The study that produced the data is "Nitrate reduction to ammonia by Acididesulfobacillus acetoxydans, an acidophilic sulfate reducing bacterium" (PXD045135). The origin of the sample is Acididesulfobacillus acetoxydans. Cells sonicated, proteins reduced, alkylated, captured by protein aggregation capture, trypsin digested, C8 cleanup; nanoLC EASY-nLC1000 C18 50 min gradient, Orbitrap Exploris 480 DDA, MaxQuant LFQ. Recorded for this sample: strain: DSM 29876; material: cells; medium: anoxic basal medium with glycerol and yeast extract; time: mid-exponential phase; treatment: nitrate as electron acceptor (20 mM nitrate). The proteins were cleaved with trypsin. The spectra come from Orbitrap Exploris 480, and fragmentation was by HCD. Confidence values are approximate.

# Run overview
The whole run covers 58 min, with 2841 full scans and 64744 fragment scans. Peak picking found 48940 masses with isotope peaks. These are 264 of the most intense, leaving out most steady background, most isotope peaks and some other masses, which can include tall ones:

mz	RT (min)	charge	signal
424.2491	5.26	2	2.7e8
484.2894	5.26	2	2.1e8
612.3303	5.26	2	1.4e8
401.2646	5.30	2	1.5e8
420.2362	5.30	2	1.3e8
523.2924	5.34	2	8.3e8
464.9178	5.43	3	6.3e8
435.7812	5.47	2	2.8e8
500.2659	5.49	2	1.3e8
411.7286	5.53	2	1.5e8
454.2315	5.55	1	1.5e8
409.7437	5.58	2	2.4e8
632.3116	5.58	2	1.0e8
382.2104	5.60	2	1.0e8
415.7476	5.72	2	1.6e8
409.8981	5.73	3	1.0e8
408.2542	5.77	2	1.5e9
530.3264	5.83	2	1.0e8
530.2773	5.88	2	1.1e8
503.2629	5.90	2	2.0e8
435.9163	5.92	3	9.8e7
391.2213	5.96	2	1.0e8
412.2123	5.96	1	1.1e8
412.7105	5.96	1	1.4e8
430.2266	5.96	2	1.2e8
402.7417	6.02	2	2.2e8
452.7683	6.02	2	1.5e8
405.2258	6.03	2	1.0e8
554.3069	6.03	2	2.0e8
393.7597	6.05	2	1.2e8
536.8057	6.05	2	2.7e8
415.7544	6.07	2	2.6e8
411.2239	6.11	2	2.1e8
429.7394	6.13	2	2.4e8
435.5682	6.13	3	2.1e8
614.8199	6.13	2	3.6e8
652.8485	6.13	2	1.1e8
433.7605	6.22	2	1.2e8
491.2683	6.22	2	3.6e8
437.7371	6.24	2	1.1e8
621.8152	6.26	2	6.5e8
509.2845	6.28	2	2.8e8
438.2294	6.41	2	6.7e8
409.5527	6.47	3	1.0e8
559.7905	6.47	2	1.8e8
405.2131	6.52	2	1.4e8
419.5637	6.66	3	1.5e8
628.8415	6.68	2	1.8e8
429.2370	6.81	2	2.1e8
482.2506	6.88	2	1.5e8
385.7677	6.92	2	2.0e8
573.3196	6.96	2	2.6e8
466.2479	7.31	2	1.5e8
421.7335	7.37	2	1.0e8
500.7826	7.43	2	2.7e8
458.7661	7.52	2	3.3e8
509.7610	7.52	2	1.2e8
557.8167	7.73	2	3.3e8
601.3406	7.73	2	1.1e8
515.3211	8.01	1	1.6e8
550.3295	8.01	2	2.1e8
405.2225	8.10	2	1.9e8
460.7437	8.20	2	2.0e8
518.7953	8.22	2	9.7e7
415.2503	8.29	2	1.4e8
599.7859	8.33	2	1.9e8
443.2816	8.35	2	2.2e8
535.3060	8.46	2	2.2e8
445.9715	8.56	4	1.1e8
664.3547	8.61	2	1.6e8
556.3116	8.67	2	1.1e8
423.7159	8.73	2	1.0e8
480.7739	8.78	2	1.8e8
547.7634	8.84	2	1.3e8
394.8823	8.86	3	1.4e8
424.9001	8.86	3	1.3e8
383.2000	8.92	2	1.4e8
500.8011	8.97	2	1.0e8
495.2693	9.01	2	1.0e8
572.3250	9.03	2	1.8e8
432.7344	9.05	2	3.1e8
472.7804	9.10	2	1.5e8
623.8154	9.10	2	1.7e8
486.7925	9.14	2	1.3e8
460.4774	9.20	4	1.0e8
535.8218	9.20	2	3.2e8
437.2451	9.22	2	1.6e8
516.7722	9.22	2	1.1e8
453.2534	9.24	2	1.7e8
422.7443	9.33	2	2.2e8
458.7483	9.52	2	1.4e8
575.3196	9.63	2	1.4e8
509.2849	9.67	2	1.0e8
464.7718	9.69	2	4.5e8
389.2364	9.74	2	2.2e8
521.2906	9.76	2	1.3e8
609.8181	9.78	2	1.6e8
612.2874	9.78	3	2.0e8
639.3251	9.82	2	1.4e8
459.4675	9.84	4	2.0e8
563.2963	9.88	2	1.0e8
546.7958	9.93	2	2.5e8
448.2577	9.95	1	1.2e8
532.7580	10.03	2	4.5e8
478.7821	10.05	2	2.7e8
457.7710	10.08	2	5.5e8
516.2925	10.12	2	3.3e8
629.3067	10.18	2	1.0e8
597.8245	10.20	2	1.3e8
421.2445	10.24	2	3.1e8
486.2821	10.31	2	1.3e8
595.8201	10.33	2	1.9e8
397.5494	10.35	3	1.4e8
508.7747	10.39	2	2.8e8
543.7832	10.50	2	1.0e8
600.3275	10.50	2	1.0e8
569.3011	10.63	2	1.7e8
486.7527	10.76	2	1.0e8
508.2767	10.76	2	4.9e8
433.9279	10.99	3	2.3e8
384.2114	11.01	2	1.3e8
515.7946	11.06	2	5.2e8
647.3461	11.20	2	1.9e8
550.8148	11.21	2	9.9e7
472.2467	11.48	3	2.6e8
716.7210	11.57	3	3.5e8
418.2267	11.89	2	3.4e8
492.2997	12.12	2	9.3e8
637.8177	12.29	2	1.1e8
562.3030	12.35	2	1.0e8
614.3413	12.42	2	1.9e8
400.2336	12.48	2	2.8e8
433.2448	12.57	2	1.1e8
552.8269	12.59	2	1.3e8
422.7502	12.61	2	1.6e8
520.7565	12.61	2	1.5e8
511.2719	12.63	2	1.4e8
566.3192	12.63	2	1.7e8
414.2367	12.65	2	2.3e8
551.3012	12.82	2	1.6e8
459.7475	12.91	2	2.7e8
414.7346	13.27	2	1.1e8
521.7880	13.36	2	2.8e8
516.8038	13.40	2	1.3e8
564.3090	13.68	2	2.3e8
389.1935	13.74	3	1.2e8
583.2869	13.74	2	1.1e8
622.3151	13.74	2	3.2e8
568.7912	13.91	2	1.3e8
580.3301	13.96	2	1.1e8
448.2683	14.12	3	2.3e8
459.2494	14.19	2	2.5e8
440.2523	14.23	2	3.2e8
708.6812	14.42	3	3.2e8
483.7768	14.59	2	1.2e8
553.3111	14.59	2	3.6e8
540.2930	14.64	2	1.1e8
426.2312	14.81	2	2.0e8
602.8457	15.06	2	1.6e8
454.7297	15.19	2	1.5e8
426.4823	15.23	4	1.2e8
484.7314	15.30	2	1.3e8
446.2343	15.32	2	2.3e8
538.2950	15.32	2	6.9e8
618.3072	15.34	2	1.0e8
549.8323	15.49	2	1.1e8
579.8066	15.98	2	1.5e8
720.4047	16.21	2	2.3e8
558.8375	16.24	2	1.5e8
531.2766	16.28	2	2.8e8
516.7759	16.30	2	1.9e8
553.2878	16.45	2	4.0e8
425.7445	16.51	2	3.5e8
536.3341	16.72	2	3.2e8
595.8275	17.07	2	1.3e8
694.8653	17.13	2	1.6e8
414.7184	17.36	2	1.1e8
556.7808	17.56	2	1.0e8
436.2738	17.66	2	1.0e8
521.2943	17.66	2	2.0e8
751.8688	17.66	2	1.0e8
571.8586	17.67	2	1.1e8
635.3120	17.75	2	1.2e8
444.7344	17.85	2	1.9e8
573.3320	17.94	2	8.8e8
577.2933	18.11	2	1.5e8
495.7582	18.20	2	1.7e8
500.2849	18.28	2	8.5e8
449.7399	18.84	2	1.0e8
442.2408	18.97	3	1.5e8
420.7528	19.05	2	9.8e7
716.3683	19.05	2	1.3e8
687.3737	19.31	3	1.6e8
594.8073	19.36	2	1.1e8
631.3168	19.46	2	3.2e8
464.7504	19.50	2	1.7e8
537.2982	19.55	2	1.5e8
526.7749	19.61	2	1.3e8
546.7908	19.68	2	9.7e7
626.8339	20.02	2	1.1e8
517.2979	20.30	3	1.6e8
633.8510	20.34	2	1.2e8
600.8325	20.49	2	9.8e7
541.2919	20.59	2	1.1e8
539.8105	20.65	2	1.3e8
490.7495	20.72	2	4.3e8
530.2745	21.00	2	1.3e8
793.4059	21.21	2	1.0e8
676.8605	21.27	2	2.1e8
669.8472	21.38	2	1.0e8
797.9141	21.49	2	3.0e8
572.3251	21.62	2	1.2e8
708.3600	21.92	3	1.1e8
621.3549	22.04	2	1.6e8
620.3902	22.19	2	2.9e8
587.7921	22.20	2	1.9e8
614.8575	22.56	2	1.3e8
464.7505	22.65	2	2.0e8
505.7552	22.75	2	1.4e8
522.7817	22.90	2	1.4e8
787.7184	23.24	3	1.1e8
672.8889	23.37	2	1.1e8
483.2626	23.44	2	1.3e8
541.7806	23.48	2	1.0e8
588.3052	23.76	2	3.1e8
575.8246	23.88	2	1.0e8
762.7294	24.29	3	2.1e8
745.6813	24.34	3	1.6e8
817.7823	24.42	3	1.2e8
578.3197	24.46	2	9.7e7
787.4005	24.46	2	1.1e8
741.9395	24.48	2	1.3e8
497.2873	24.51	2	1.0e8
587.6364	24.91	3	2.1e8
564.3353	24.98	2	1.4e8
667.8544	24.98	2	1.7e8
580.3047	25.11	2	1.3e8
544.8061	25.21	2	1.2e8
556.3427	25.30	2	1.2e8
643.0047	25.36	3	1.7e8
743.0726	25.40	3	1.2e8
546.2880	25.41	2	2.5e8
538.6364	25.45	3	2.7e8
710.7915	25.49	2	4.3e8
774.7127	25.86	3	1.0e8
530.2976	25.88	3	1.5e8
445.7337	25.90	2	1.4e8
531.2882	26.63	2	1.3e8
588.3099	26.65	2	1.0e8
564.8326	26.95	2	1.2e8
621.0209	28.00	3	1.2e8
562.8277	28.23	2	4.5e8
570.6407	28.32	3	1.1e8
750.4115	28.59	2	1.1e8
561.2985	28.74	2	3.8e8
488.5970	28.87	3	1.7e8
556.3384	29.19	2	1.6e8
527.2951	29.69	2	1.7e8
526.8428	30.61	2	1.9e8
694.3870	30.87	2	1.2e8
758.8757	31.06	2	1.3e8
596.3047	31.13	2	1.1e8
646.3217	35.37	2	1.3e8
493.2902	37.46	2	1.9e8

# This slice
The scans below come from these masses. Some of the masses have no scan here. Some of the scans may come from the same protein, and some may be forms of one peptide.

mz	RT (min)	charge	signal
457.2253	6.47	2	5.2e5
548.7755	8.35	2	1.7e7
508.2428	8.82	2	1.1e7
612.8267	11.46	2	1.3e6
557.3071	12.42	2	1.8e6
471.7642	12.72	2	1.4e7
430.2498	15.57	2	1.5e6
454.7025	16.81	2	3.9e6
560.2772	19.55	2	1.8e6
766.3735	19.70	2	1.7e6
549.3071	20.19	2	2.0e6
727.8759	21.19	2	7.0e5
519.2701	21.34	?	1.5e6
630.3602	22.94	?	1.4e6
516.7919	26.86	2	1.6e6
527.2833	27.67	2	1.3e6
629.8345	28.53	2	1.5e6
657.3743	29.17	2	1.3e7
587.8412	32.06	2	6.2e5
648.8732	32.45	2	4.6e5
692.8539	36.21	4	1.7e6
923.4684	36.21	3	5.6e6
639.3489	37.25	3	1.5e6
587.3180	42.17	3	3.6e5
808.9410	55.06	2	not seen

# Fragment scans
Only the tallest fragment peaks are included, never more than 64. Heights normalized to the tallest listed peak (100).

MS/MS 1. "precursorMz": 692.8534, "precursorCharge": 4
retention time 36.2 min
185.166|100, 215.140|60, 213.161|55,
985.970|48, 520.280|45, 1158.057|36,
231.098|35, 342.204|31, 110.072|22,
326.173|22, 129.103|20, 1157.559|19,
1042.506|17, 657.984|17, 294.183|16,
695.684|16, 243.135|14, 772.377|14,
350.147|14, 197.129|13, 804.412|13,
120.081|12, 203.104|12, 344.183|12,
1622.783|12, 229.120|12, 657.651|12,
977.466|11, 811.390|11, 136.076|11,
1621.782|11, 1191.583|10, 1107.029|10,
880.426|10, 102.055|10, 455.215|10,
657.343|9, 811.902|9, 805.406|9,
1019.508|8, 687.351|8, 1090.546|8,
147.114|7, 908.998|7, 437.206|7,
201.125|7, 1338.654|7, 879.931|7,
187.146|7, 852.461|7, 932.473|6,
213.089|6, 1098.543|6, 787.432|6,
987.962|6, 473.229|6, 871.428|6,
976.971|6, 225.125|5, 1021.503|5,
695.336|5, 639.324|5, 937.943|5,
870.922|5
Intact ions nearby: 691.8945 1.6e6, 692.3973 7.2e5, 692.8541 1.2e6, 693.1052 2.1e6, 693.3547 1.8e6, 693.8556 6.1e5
Fragment ions: 147.114 -> y1 | 294.183 -> y2 | 520.280 -> y4 | 657.343 -> y5 | 804.412 -> y6 | 932.473 -> y7 | 1019.508 -> y8 | 1090.546 -> y9 | 1191.583 -> y10 | 1338.654 -> y11 | 1621.782 -> y13 | 811.390 -> y13++ | 879.931 -> y14++ | 985.970 -> y16++ | 657.651 -> y16+++ | 1042.506 -> y17++ | 695.336 -> y17+++ | 1107.029 -> y18++ | 1157.559 -> y19++ | 213.161 -> b2 | 342.204 -> b3 | 129.103 -> y1-H2O | 639.324 -> y5-H2O | 870.922 -> y14-H2O++ | 871.428 -> y14-NH3++ | 976.971 -> y16-H2O++ | 977.466 -> y16-NH3++ | 185.166 -> a2 | 187.146 -> int(IT-CO) | 197.129 -> int(IT-H2O) | 201.125 -> int(VE-CO) | 203.104 -> int(TE-CO) | 213.089 -> int(PD) | 215.140 -> int(IT) | 225.125 -> int(EI-H2O) | 229.120 -> int(VE) | 231.098 -> int(TE) | 243.135 -> int(EI) | 326.173 -> int(LPD) | 344.183 -> int(EIT) | 350.147 -> int(PDH) | 455.215 -> int(ELPD) | 473.229 -> int(EITE) | 102.055 -> imm. E | 110.072 -> imm. H | 120.081 -> imm. F | 657.984 -> y16+++ isotope | 880.426 -> y14++ isotope | 1158.057 -> y19++ isotope | 1622.783 -> y13 isotope
Interpretation: LVEITELPDHPWFTASQFHPEFK
How sure: 0.99
From: CTP synthase (pyrG, A0A8S0XAF1)

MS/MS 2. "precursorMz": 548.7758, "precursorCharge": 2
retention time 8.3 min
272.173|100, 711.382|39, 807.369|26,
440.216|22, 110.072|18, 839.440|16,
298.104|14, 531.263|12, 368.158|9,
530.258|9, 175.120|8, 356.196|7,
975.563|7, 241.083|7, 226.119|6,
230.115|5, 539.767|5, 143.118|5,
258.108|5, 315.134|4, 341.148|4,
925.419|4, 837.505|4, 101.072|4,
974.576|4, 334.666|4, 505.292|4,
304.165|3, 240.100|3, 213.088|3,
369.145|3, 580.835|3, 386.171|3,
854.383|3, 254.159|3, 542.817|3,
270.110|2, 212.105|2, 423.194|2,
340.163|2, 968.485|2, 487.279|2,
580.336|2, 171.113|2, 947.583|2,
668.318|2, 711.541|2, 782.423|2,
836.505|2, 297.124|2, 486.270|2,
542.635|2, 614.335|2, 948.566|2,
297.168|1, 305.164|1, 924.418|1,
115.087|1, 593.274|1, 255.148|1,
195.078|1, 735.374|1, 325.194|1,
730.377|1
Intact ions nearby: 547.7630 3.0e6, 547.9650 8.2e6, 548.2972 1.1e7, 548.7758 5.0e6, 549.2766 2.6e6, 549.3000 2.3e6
Fragment ions: 175.120 -> y1 | 272.173 -> y2 | 486.270 -> y4 | 614.335 -> y5 | 711.382 -> y6 | 356.196 -> y6++ | 782.423 -> y7 | 839.440 -> y8 | 968.485 -> y9 | 258.108 -> b2 | 315.134 -> b3 | 386.171 -> b4 | 255.148 -> y2-NH3 | 240.100 -> b2-H2O | 241.083 -> b2-NH3 | 297.124 -> b3-H2O | 298.104 -> b3-NH3 | 368.158 -> b4-H2O | 369.145 -> b4-NH3 | 593.274 -> b6-H2O | 807.369 -> b8-H2O | 101.072 -> a1 | 230.115 -> a2 | 539.767 -> precursor-H2O++ | 213.088 -> int(DP) | 226.119 -> int(PQ) | 440.216 -> int(PQVD)
Interpretation: QEGAPQVDPR
How sure: 0.99
From: GMP synthase [glutamine-hydrolyzing] (guaA, A0A8S0VWK5)

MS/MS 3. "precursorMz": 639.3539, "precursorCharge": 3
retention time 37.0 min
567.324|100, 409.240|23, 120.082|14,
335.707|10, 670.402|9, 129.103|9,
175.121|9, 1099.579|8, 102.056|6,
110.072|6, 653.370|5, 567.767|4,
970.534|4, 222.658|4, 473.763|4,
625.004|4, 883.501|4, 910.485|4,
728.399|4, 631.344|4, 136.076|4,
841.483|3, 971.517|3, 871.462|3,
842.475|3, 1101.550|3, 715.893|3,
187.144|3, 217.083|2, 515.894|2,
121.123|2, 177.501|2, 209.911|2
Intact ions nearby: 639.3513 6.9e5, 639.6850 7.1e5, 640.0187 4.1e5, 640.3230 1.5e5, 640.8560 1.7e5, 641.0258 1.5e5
Fragment ions: 175.121 -> y1 | 222.658 -> y3++ | 670.402 -> y5 | 335.707 -> y5++ | 409.240 -> y6++ | 473.763 -> y7++ | 715.893 -> y11++ | 567.324 -> y13+++ | 217.083 -> b2 | 728.399 -> b6 | 841.483 -> b7 | 970.534 -> b8 | 1099.579 -> b9 | 871.462 -> b14++ | 653.370 -> y5-NH3 | 102.056 -> imm. E | 120.082 -> imm. F
Interpretation: TDIRELLEEFPEIRR
How sure: 0.99
From: Glycerol operon regulatory protein (DEACI_0108, A0A8S0Y1H7)

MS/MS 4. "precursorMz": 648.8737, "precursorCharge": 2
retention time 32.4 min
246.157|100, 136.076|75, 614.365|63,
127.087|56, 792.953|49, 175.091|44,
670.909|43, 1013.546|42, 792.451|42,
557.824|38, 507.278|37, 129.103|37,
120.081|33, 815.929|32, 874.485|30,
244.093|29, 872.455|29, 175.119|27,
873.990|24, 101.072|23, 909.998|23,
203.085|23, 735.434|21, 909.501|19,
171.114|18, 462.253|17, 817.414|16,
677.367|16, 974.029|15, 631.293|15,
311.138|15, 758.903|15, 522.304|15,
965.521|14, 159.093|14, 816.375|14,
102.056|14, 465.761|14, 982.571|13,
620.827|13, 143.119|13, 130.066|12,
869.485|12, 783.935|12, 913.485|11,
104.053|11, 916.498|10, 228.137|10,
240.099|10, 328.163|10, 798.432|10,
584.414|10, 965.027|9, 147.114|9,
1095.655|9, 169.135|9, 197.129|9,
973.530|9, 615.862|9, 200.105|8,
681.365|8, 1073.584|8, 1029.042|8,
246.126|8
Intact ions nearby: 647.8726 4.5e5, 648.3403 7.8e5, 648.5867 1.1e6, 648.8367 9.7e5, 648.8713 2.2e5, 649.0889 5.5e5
Fragment ions: 147.114 -> y1 | 916.498 -> y7 | 1013.546 -> y8 | 507.278 -> y8++ | 171.114 -> b2 | 129.103 -> y1-H2O | 143.119 -> a2 | 101.072 -> imm. Q | 102.056 -> imm. E | 159.093 -> imm. W
Interpretation: GLLPVQNELWK
How sure: 0.90
From: CobQ/CobB/MinD/ParA nucleotide binding domain protein (DEACI_4121, A0A8S0W5M2)

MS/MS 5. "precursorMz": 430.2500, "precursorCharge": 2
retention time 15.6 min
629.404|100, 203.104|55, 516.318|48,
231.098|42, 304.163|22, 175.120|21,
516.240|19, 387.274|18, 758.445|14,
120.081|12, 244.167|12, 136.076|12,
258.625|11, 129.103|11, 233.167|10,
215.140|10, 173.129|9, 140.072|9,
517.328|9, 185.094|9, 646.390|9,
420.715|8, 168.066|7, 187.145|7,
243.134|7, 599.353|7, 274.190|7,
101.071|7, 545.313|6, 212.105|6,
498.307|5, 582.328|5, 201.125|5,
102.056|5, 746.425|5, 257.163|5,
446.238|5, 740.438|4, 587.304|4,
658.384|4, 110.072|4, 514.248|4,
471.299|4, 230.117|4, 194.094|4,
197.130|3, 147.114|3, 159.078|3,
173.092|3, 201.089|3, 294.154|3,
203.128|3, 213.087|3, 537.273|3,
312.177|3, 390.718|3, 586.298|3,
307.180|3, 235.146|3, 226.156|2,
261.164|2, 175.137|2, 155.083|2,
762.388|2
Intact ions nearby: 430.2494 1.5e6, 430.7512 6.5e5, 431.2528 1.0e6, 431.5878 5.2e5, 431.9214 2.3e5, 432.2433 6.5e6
Fragment ions: 175.120 -> y1 | 274.190 -> y2 | 387.274 -> y3 | 516.318 -> y4 | 629.404 -> y5 | 758.445 -> y6 | 231.098 -> b2 | 257.163 -> y2-NH3 | 498.307 -> y4-H2O | 740.438 -> y6-H2O | 213.087 -> b2-H2O | 203.104 -> a2 | 215.140 -> int(EI-CO) | 243.134 -> int(EI) | 102.056 -> imm. E
Interpretation: TEIEIVR
How sure: 0.99
From: GMP synthase [glutamine-hydrolyzing] (guaA, A0A8S0VWK5)

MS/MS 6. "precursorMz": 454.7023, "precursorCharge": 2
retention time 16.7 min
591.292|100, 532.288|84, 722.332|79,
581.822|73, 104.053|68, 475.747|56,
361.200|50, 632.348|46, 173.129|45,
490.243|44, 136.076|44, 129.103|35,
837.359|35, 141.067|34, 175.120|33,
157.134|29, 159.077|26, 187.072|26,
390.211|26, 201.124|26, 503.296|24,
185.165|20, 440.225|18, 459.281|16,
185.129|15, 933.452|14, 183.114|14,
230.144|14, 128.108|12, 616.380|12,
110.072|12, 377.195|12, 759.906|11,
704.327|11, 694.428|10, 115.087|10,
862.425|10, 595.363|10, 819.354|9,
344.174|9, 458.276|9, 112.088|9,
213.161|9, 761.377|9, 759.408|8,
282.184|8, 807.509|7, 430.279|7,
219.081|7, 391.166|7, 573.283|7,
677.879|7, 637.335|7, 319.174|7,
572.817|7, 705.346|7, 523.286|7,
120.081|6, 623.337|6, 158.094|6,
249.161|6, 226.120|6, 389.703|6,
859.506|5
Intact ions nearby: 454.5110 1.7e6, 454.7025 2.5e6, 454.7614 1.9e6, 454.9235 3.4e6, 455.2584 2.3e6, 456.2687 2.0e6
Fragment ions: 175.120 -> y1 | 361.200 -> y2 | 490.243 -> y3 | 591.292 -> y4 | 722.332 -> y5 | 837.359 -> y6 | 187.072 -> b2 | 158.094 -> y1-NH3 | 344.174 -> y2-NH3 | 573.283 -> y4-H2O | 704.327 -> y5-H2O | 819.354 -> y6-H2O | 159.077 -> a2 | 104.053 -> imm. M | 112.088 -> imm. R-NH3
Interpretation: ADMTEWR
How sure: 0.99
From: CTP synthase (pyrG, A0A8S0XAF1)
Probably co-isolated: LALYKEHTDKLLASGR, charge 4, m/z 454.51; its peaks: 185.129 -> b2 | 319.174 -> y3 | 390.211 -> y4 | 503.296 -> y5 | 616.380 -> y6 | 859.506 -> y8

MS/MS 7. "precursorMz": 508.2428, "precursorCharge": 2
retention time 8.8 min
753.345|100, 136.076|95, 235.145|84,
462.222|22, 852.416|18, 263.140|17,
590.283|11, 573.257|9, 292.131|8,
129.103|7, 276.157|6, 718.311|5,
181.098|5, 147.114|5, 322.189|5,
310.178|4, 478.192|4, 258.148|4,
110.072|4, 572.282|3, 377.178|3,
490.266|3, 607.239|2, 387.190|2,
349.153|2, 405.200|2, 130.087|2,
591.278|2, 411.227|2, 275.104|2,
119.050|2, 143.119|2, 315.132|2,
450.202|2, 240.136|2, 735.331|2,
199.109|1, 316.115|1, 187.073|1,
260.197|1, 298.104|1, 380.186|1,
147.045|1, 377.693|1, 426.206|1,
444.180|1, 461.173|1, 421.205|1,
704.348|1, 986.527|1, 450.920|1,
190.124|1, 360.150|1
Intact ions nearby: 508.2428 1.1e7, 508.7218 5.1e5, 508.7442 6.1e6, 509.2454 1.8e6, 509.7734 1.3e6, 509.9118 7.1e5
Fragment ions: 147.114 -> y1 | 276.157 -> y2 | 405.200 -> y3 | 462.222 -> y4 | 590.283 -> y5 | 753.345 -> y6 | 377.178 -> y6++ | 852.416 -> y7 | 263.140 -> b2 | 426.206 -> b3 | 129.103 -> y1-H2O | 130.087 -> y1-NH3 | 258.148 -> y2-H2O | 387.190 -> y3-H2O | 573.257 -> y5-NH3 | 735.331 -> y6-H2O | 235.145 -> a2 | 187.073 -> int(GE) | 292.131 -> int(YQ) | 298.104 -> int(GEE-H2O) | 315.132 -> int(QGE) | 316.115 -> int(GEE) | 349.153 -> int(YQG) | 136.076 -> imm. Y
Interpretation: YVYQGEEK
How sure: 0.99
From: Uncharacterized protein (DEACI_1835, A0A8S0WFM4)

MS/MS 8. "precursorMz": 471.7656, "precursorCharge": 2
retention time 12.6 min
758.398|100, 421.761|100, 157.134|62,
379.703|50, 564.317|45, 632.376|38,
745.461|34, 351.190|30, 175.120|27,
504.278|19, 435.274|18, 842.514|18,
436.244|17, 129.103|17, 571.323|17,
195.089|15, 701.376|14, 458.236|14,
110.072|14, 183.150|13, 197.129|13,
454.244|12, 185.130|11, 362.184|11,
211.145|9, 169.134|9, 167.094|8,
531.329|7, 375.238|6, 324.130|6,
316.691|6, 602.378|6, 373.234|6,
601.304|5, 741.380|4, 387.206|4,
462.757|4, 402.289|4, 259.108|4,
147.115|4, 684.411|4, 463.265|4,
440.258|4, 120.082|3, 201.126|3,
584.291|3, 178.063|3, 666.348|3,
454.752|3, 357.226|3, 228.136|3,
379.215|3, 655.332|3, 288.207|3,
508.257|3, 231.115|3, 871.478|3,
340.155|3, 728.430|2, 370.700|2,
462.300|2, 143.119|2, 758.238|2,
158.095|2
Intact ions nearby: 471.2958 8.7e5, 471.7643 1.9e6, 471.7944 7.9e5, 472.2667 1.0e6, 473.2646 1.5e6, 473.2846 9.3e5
Fragment ions: 175.120 -> y1 | 288.207 -> y2 | 435.274 -> y3 | 564.317 -> y4 | 701.376 -> y5 | 351.190 -> y5++ | 758.398 -> y6 | 379.703 -> y6++ | 871.478 -> y7 | 436.244 -> y7++ | 185.130 -> b2 | 379.215 -> b4 | 508.257 -> b5 | 655.332 -> b6 | 158.095 -> y1-NH3 | 741.380 -> y6-NH3 | 370.700 -> y6-H2O++ | 157.134 -> a2 | 462.757 -> precursor-H2O++ | 167.094 -> int(GH-CO) | 195.089 -> int(GH) | 324.130 -> int(GHE) | 110.072 -> imm. H | 120.082 -> imm. F
Interpretation: AIGHEFIR
How sure: 0.99
From: GMP synthase [glutamine-hydrolyzing] (guaA, A0A8S0VWK5)

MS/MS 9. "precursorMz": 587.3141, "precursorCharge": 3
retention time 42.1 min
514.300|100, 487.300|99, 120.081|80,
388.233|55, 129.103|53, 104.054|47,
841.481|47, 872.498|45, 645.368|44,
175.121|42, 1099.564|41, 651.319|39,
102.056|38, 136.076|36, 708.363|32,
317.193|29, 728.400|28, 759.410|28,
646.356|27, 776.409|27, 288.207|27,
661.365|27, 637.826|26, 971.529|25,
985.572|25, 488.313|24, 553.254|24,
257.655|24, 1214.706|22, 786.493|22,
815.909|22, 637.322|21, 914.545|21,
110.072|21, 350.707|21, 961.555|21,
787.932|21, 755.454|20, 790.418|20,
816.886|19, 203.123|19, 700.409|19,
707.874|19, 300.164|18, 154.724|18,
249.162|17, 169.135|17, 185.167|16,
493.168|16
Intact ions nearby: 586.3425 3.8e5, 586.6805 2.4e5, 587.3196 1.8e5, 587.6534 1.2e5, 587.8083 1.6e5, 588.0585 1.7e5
Compared with scan 3, the neutral mass is about 156.12 Da lighter. Recurring here: scan 3's b6, b7, b9 and y1. Moved by the same mass, divided by the ion's charge: that scan's y5++ to 257.655 (y4++ here), y11++ to 637.826 (y10++ here).
Fragment ions: 175.121 -> y1 | 288.207 -> y2 | 514.300 -> y4 | 257.655 -> y4++ | 661.365 -> y5 | 790.418 -> y6 | 637.826 -> y10++ | 728.400 -> b6 | 841.481 -> b7 | 1099.564 -> b9 | 102.056 -> imm. E | 120.081 -> imm. F
Interpretation: TDIRELLEEFPEIR
How sure: 0.99
From: Glycerol operon regulatory protein (DEACI_0108, A0A8S0Y1H7)

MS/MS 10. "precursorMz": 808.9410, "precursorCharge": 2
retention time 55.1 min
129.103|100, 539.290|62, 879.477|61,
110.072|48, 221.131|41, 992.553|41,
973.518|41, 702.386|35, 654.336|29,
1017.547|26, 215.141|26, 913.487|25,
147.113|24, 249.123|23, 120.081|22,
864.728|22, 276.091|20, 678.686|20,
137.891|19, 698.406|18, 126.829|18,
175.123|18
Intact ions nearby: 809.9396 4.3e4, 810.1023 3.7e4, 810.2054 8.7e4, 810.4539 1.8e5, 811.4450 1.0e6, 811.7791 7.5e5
Fragment ions: no ion series assigned
Interpretation: none found

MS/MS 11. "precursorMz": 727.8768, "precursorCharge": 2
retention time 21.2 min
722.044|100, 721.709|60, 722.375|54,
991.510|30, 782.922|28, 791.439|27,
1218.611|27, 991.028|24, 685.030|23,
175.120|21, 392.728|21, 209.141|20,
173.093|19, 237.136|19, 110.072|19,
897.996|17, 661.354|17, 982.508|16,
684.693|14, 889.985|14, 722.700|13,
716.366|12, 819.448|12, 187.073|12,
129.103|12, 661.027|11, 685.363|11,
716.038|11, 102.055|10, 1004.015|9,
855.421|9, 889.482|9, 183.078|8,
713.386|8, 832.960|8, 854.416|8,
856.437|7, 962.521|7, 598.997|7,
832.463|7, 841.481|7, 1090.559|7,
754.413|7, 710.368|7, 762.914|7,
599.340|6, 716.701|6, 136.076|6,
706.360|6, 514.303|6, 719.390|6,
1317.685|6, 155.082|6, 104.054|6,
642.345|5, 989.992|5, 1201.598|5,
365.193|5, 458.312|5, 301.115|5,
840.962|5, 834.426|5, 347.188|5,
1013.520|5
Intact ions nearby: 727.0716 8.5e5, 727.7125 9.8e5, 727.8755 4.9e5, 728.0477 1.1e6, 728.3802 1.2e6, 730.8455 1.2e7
Fragment ions: 175.120 -> y1 | 706.360 -> y6 | 819.448 -> y7 | 1090.559 -> y10 | 1218.611 -> y11 | 1317.685 -> y12 | 237.136 -> b2 | 365.193 -> b3 | 1201.598 -> y11-NH3 | 347.188 -> b3-H2O | 209.141 -> a2 | 102.055 -> imm. E | 110.072 -> imm. H
Interpretation: HVQVGDIPFGETR
How sure: 0.99
From: Soluble lytic murein transglycosylase-like protein (DEACI_2021, A0A8S0XYK3)

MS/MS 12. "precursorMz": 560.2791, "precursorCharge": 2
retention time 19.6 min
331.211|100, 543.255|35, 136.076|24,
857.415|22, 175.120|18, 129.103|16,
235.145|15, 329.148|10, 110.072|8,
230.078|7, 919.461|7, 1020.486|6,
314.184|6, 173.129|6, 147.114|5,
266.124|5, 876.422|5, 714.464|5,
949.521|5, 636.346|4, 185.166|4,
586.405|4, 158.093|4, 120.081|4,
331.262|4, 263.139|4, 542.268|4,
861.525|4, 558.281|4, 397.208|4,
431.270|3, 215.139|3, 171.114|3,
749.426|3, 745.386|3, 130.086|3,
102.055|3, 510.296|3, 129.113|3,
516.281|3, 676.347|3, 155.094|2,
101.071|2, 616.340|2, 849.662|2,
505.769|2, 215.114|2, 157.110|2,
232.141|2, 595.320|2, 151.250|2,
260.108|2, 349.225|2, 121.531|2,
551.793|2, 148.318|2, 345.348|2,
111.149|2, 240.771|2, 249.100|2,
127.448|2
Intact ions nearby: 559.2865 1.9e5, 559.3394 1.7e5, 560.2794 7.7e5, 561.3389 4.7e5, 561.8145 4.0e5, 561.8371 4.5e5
Fragment ions: 147.114 -> y1 | 397.208 -> y3 | 510.296 -> y4 | 857.415 -> y7 | 1020.486 -> y8 | 263.139 -> b2 | 129.103 -> y1-H2O | 130.086 -> y1-NH3 | 235.145 -> a2 | 102.055 -> imm. E | 136.076 -> imm. Y
Interpretation: VYSEMISYK
How sure: 0.99
From: GMP synthase [glutamine-hydrolyzing] (guaA, A0A8S0VWK5)

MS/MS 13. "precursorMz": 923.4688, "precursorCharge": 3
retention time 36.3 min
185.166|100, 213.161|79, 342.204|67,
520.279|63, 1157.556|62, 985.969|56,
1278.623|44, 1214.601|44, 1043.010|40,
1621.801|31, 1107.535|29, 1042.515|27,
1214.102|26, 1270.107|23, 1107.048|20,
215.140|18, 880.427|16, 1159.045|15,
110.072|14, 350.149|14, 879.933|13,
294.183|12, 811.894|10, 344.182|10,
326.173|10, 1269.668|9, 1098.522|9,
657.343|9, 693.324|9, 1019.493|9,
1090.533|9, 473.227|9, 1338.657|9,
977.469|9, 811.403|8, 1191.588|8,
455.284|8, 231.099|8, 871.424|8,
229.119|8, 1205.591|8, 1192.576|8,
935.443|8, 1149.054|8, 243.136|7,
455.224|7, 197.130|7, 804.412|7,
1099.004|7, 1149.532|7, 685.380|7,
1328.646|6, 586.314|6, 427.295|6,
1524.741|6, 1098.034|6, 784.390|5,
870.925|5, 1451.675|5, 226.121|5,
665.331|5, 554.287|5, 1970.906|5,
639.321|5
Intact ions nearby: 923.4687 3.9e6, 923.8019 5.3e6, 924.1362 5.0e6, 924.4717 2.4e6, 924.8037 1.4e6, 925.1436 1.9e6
The same neutral mass as scan 1, in a different charge state and at about the same time. The peaks in common include scan 1's y11, y13, y13++, y14++, y16++, y17++, y18++ and y19++.
Fragment ions: 294.183 -> y2 | 520.279 -> y4 | 657.343 -> y5 | 804.412 -> y6 | 1019.493 -> y8 | 1090.533 -> y9 | 1191.588 -> y10 | 1338.657 -> y11 | 1524.741 -> y12 | 1621.801 -> y13 | 811.403 -> y13++ | 879.933 -> y14++ | 1970.906 -> y16 | 985.969 -> y16++ | 1042.515 -> y17++ | 1107.048 -> y18++ | 1157.556 -> y19++ | 1214.102 -> y20++ | 1278.623 -> y21++ | 213.161 -> b2 | 342.204 -> b3 | 455.284 -> b4 | 685.380 -> b6 | 639.321 -> y5-H2O | 870.925 -> y14-H2O++ | 871.424 -> y14-NH3++ | 977.469 -> y16-NH3++ | 1098.034 -> y18-H2O++ | 1098.522 -> y18-NH3++ | 1149.054 -> y19-NH3++ | 1205.591 -> y20-NH3++ | 1270.107 -> y21-NH3++ | 185.166 -> a2 | 427.295 -> a4 | 197.130 -> int(IT-H2O) | 215.140 -> int(IT) | 229.119 -> int(VE) | 231.099 -> int(TE) | 243.136 -> int(EI) | 326.173 -> int(LPD) | 344.182 -> int(EIT) | 350.149 -> int(PDH) | 473.227 -> int(EITE) | 110.072 -> imm. H | 880.427 -> y14++ isotope | 1043.010 -> y17++ isotope | 1214.601 -> y20++ isotope
Interpretation: LVEITELPDHPWFTASQFHPEFK
How sure: 0.99
From: CTP synthase (pyrG, A0A8S0XAF1)

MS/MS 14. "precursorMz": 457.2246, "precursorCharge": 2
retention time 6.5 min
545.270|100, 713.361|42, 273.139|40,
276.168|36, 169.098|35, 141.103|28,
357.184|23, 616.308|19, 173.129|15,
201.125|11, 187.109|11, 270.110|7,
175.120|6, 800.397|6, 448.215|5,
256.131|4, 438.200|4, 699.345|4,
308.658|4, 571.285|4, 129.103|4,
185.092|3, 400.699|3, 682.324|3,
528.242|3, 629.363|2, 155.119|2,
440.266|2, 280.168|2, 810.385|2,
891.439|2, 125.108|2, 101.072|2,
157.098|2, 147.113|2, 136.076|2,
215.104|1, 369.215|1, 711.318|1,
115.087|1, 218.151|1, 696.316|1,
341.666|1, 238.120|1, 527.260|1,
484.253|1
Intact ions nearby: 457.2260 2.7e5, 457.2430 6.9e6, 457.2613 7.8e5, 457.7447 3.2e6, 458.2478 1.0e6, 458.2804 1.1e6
Fragment ions: no ion series assigned
Interpretation: unknown
Several fragments fit a peptide of similar m/z: LSPAPGDTR, charge 2, m/z 457.24; its peaks: 175.120 -> y1 | 201.125 -> b2 | 276.168 -> y2 | 369.215 -> b4 | 448.215 -> y4 | 545.270 -> y5 | 616.308 -> y6 | 713.361 -> y7

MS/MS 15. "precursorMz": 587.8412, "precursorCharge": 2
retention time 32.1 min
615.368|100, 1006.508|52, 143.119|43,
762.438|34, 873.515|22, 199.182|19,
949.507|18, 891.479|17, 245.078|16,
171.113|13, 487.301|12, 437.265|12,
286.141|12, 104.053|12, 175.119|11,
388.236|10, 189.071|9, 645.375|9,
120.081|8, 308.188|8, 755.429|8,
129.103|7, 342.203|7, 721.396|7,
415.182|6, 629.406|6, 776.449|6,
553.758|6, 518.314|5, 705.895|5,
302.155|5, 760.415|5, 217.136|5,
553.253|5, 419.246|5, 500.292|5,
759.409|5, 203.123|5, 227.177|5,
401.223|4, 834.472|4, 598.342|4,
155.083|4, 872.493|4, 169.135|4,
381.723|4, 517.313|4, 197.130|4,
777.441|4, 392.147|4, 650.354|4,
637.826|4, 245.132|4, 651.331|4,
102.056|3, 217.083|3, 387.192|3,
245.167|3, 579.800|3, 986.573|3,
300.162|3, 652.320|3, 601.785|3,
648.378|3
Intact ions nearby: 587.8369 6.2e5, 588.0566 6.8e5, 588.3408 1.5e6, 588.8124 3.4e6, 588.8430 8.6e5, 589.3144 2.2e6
Fragment ions: 629.406 -> y6 | 873.515 -> y8 | 437.265 -> y8++ | 189.071 -> b2 | 302.155 -> b3 | 129.103 -> y1-H2O | 104.053 -> imm. M | 120.081 -> imm. F
Interpretation: MGIPFGVVINK
How sure: 0.90
From: CobQ/CobB/MinD/ParA nucleotide binding domain protein (DEACI_4121, A0A8S0W5M2)
Probably co-isolated: GIDEFPVMLR, charge 2, m/z 588.81; its peaks: 171.113 -> b2 | 175.119 -> y1 | 286.141 -> b3 | 415.182 -> b4 | 419.246 -> y3 | 518.314 -> y4 | 615.368 -> y5 | 762.438 -> y6 | 891.479 -> y7 | 1006.508 -> y8

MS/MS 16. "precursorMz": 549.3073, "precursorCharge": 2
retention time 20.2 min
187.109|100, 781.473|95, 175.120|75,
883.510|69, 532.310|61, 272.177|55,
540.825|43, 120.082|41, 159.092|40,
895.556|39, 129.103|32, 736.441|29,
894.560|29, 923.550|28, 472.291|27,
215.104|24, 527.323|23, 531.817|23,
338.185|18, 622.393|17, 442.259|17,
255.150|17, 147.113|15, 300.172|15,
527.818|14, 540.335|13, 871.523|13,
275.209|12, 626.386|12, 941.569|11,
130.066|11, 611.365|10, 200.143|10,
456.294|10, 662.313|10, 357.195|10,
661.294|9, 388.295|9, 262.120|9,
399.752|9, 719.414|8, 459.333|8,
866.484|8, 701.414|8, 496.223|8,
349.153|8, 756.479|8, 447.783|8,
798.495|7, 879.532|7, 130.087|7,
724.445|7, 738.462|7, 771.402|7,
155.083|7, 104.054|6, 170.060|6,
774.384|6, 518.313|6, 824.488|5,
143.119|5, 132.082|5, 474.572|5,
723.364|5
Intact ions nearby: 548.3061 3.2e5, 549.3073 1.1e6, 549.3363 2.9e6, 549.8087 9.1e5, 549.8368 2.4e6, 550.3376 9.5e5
Fragment ions: 147.113 -> y1 | 275.209 -> y2 | 388.295 -> y3 | 459.333 -> y4 | 622.393 -> y5 | 736.441 -> y6 | 883.510 -> y7 | 442.259 -> y7++ | 215.104 -> b2 | 129.103 -> y1-H2O | 130.087 -> y1-NH3 | 719.414 -> y6-NH3 | 866.484 -> y7-NH3 | 187.109 -> a2 | 349.153 -> int(NYA) | 496.223 -> int(FNYA) | 120.082 -> imm. F
Interpretation: DVFNYALKK
How sure: 0.99
From: Bacteriophage Tuc2009, YjcQ (DEACI_0536, A0A8S0WM17)

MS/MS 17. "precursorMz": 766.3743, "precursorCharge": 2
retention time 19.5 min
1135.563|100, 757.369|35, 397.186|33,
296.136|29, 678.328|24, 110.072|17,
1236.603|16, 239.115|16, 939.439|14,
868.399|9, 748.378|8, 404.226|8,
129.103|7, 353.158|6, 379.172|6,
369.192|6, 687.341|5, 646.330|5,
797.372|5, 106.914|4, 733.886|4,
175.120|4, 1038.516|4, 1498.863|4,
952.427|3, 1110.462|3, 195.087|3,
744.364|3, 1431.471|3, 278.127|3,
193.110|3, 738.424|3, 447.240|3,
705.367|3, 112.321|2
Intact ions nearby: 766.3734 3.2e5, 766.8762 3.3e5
Fragment ions: 175.120 -> y1 | 404.226 -> y3 | 797.372 -> y6 | 868.399 -> y7 | 939.439 -> y8 | 1038.516 -> y9 | 1135.563 -> y10 | 1236.603 -> y11 | 687.341 -> y12++ | 296.136 -> b3 | 397.186 -> b4 | 678.328 -> y12-H2O++ | 278.127 -> b3-H2O | 379.172 -> b4-H2O | 646.330 -> b7-H2O | 369.192 -> a4 | 757.369 -> precursor-H2O++ | 195.087 -> int(GH) | 239.115 -> int(HT) | 110.072 -> imm. H
Interpretation: TGHTPVAAMFDQTR
How sure: 0.99
From: GMP synthase [glutamine-hydrolyzing] (guaA, A0A8S0VWK5)

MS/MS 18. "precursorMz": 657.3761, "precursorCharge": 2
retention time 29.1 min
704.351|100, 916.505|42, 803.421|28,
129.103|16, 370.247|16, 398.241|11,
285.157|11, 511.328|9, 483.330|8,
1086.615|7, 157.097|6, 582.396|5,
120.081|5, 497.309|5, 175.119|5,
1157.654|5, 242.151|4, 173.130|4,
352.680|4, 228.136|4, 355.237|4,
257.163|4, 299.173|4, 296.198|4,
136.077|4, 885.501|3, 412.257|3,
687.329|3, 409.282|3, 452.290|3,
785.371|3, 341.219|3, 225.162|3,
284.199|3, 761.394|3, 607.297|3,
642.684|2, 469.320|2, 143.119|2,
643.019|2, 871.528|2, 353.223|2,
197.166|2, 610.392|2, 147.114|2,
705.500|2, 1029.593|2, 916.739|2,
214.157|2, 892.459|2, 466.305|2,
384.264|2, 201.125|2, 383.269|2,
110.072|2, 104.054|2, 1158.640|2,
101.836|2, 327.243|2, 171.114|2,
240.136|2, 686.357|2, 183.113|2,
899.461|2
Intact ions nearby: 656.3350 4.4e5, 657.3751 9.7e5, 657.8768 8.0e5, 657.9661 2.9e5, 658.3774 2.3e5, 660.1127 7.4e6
Fragment ions: 175.119 -> y1 | 607.297 -> y6 | 704.351 -> y7 | 352.680 -> y7++ | 803.421 -> y8 | 916.505 -> y9 | 1029.593 -> y10 | 1086.615 -> y11 | 1157.654 -> y12 | 157.097 -> b2 | 228.136 -> b3 | 285.157 -> b4 | 398.241 -> b5 | 511.328 -> b6 | 610.392 -> b7 | 687.329 -> y7-NH3 | 129.103 -> a2 | 257.163 -> a4 | 370.247 -> a5 | 483.330 -> a6 | 143.119 -> int(VA-CO) | 171.114 -> int(VA) | 242.151 -> int(AGI) | 284.199 -> int(GIL) | 341.219 -> int(VAGI) | 355.237 -> int(AGIL) | 383.269 -> int(GILV) | 120.081 -> imm. F
Interpretation: GVAGILVPGGFGNR
How sure: 0.99
From: CTP synthase (pyrG, A0A8S0XAF1)

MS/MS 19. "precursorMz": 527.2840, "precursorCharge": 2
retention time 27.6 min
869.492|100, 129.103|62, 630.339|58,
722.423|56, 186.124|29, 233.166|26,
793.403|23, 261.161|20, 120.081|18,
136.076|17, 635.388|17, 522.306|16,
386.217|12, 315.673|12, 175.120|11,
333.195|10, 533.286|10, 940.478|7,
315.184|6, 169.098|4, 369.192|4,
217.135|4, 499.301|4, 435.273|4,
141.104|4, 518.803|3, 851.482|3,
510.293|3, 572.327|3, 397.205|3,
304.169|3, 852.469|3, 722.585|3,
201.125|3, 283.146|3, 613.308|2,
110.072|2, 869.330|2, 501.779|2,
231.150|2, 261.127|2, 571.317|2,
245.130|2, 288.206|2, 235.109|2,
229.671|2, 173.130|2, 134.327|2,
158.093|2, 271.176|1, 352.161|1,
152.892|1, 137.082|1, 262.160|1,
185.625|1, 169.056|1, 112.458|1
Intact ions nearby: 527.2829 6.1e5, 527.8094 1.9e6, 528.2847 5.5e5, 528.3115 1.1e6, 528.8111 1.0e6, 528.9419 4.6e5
Fragment ions: 175.120 -> y1 | 386.217 -> y3 | 533.286 -> y4 | 630.339 -> y5 | 315.673 -> y5++ | 793.403 -> y6 | 397.205 -> y6++ | 940.478 -> y7 | 261.161 -> b2 | 158.093 -> y1-NH3 | 369.192 -> y3-NH3 | 613.308 -> y5-NH3 | 233.166 -> a2 | 120.081 -> imm. F | 136.076 -> imm. Y
Interpretation: IFYPFPNR
How sure: 0.99
From: Soluble lytic murein transglycosylase-like protein (DEACI_2021, A0A8S0XYK3)
Probably co-isolated: GKFSLSFLR, charge 2, m/z 527.81; its peaks: 186.124 -> b2 | 288.206 -> y2 | 333.195 -> b3 | 435.273 -> y3 | 522.306 -> y4 | 635.388 -> y5 | 722.423 -> y6 | 869.492 -> y7

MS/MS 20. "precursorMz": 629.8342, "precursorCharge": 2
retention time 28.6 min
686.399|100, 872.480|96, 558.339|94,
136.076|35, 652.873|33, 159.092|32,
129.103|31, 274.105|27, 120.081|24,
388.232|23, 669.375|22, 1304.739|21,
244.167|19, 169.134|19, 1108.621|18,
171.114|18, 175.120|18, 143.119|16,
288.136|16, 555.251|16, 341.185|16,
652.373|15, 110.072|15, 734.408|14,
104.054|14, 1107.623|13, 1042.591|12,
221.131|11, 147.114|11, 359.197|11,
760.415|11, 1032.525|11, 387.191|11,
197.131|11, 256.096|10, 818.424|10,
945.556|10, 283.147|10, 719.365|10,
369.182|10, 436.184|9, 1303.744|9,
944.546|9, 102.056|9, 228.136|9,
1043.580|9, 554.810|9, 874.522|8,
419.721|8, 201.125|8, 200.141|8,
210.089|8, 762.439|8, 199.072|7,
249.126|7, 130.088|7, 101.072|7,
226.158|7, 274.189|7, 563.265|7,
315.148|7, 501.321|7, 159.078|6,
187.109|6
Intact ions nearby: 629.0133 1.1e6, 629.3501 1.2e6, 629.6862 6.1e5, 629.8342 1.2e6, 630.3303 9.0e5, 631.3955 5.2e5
Fragment ions: 175.120 -> y1 | 274.189 -> y2 | 388.232 -> y4 | 501.321 -> y5 | 558.339 -> y6 | 686.399 -> y7 | 872.480 -> y8 | 1042.591 -> y10 | 274.105 -> b3 | 387.191 -> b4 | 669.375 -> y7-NH3 | 199.072 -> b2-H2O | 256.096 -> b3-H2O | 369.182 -> b4-H2O | 102.056 -> a1 | 359.197 -> a4 | 143.119 -> int(GL-CO) | 171.114 -> int(GL) | 228.136 -> int(GLG) | 315.148 -> int(WQ) | 101.072 -> imm. Q | 159.092 -> imm. W
Interpretation: ESGLWQGLGGVR
How sure: 0.99
From: GMP synthase [glutamine-hydrolyzing] (guaA, A0A8S0VWK5)

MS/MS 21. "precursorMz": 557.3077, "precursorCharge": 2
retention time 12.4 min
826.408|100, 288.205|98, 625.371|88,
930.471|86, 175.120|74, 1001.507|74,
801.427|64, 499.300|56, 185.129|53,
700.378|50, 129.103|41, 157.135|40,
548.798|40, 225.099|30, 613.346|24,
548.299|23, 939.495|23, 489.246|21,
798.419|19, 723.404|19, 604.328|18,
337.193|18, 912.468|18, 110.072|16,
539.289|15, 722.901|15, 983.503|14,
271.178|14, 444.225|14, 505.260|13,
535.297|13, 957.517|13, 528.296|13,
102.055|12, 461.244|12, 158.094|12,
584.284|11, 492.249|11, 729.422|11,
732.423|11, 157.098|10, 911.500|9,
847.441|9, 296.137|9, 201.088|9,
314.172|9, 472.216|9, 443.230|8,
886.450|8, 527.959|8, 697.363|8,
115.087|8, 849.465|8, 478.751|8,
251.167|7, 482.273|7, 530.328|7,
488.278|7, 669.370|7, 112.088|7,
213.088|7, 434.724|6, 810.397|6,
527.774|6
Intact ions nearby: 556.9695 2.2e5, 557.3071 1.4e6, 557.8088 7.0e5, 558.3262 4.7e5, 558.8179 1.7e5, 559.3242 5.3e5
Fragment ions: 175.120 -> y1 | 288.205 -> y2 | 488.278 -> y4 | 539.289 -> b5 | 697.363 -> b7 | 826.408 -> b8 | 939.495 -> b9 | 158.094 -> y1-NH3 | 271.178 -> y2-NH3 | 461.244 -> b9-H2O++ | 669.370 -> a7 | 911.500 -> a9 | 548.299 -> precursor-H2O++ | 548.798 -> precursor-NH3++ | 314.172 -> int(AEL) | 482.273 -> int(PDRI) | 102.055 -> imm. E | 112.088 -> imm. R-NH3
Interpretation: GPDRISAELR
How sure: 0.98
From: Glycerol operon regulatory protein (DEACI_0108, A0A8S0Y1H7)
Probably co-isolated: SHAVDLAKDKVAMQR, charge 3, m/z 556.97; its peaks: 225.099 -> b2 | 296.137 -> b3 | 505.260 -> y4 | 604.328 -> y5 | 732.423 -> y6

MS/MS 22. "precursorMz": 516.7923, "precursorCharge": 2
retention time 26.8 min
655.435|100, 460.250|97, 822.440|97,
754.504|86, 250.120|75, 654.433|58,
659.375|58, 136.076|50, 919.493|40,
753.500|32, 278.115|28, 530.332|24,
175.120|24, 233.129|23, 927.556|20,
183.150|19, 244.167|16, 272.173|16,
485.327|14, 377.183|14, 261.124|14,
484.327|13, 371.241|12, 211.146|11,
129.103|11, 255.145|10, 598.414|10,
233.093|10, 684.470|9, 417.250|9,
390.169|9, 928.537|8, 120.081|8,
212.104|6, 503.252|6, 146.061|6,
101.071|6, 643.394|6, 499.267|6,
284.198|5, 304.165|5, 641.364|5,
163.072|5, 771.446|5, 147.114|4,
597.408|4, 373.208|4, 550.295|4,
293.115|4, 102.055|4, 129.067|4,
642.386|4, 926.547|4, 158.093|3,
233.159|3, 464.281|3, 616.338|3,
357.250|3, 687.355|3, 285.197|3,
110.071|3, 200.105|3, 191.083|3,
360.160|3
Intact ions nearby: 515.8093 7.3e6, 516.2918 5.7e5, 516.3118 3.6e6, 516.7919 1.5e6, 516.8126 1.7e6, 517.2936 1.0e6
Fragment ions: 175.120 -> y1 | 304.165 -> y2 | 417.250 -> y3 | 530.332 -> y4 | 659.375 -> y5 | 822.440 -> y6 | 919.493 -> y7 | 460.250 -> y7++ | 211.146 -> b2 | 503.252 -> b4 | 616.338 -> b5 | 158.093 -> y1-NH3 | 641.364 -> y5-H2O | 183.150 -> a2 | 390.169 -> int(PYE) | 102.055 -> imm. E | 136.076 -> imm. Y
Interpretation: LPYELLER
How sure: 0.99
From: GMP synthase [glutamine-hydrolyzing] (guaA, A0A8S0VWK5)
Probably co-isolated: NYVGLLVPR, charge 2, m/z 515.81; its peaks: 272.173 -> y2 | 278.115 -> b2 | 371.241 -> y3 | 377.183 -> b3 | 484.327 -> y4 | 597.408 -> y5 | 654.433 -> y6 | 753.500 -> y7

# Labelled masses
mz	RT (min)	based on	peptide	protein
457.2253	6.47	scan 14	unknown	-
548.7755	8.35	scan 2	QEGAPQVDPR	guaA
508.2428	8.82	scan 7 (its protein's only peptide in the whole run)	YVYQGEEK	Uncharacterized protein (A0A8S0WFM4) (rests on one peptide)
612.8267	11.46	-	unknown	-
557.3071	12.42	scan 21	GPDRISAELR	Glycerol operon regulatory protein (A0A8S0Y1H7)
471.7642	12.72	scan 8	AIGHEFIR	guaA
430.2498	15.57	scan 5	TEIEIVR	guaA
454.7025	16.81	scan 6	ADMTEWR	pyrG
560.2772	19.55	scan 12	VYSEMISYK	guaA
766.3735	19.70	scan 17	TGHTPVAAMFDQTR	guaA
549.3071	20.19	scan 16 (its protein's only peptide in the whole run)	DVFNYALKK	Bacteriophage Tuc2009, YjcQ (A0A8S0WM17) (rests on one peptide)
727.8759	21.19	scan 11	HVQVGDIPFGETR	Soluble lytic murein transglycosylase-like protein (A0A8S0XYK3)
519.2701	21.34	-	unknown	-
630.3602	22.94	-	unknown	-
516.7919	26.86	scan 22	LPYELLER	guaA
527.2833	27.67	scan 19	IFYPFPNR	Soluble lytic murein transglycosylase-like protein (A0A8S0XYK3)
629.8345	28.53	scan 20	ESGLWQGLGGVR	guaA
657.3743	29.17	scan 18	GVAGILVPGGFGNR	pyrG
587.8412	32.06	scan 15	MGIPFGVVINK	CobQ/CobB/MinD/ParA nucleotide binding domain protein (A0A8S0W5M2)
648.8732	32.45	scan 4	GLLPVQNELWK	CobQ/CobB/MinD/ParA nucleotide binding domain protein (A0A8S0W5M2)
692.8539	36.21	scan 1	LVEITELPDHPWFTASQFHPEFK	pyrG
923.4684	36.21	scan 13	LVEITELPDHPWFTASQFHPEFK	pyrG
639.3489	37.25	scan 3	TDIRELLEEFPEIRR	Glycerol operon regulatory protein (A0A8S0Y1H7)
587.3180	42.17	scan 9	TDIRELLEEFPEIR	Glycerol operon regulatory protein (A0A8S0Y1H7)
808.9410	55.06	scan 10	unknown	-

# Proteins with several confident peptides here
- Scans 1, 6, 13 and 18: 3 peptides of CTP synthase (pyrG, A0A8S0XAF1). These scans cover residues 273-279, 346-359 and 490-512 of its 535 residues.
- Scans 2, 5, 8, 12, 17, 20 and 22: 7 peptides of GMP synthase [glutamine-hydrolyzing] (guaA, A0A8S0VWK5). These scans cover residues 31-39, 64-73, 110-128, 151-164, 301-308 and 476-483 of its 513 residues.
- Scans 3, 9 and 21: 3 peptides of Glycerol operon regulatory protein (DEACI_0108, A0A8S0Y1H7). These scans cover residues 172-186 and 231-240 of its 254 residues.
- Scans 4 and 15: 2 peptides of CobQ/CobB/MinD/ParA nucleotide binding domain protein (DEACI_4121, A0A8S0W5M2). These scans cover residues 203-213 and 249-259 of its 274 residues.
- Scans 11 and 19: 2 peptides of Soluble lytic murein transglycosylase-like protein (DEACI_2021, A0A8S0XYK3). These scans cover residues 39-46 and 163-175 of its 195 residues.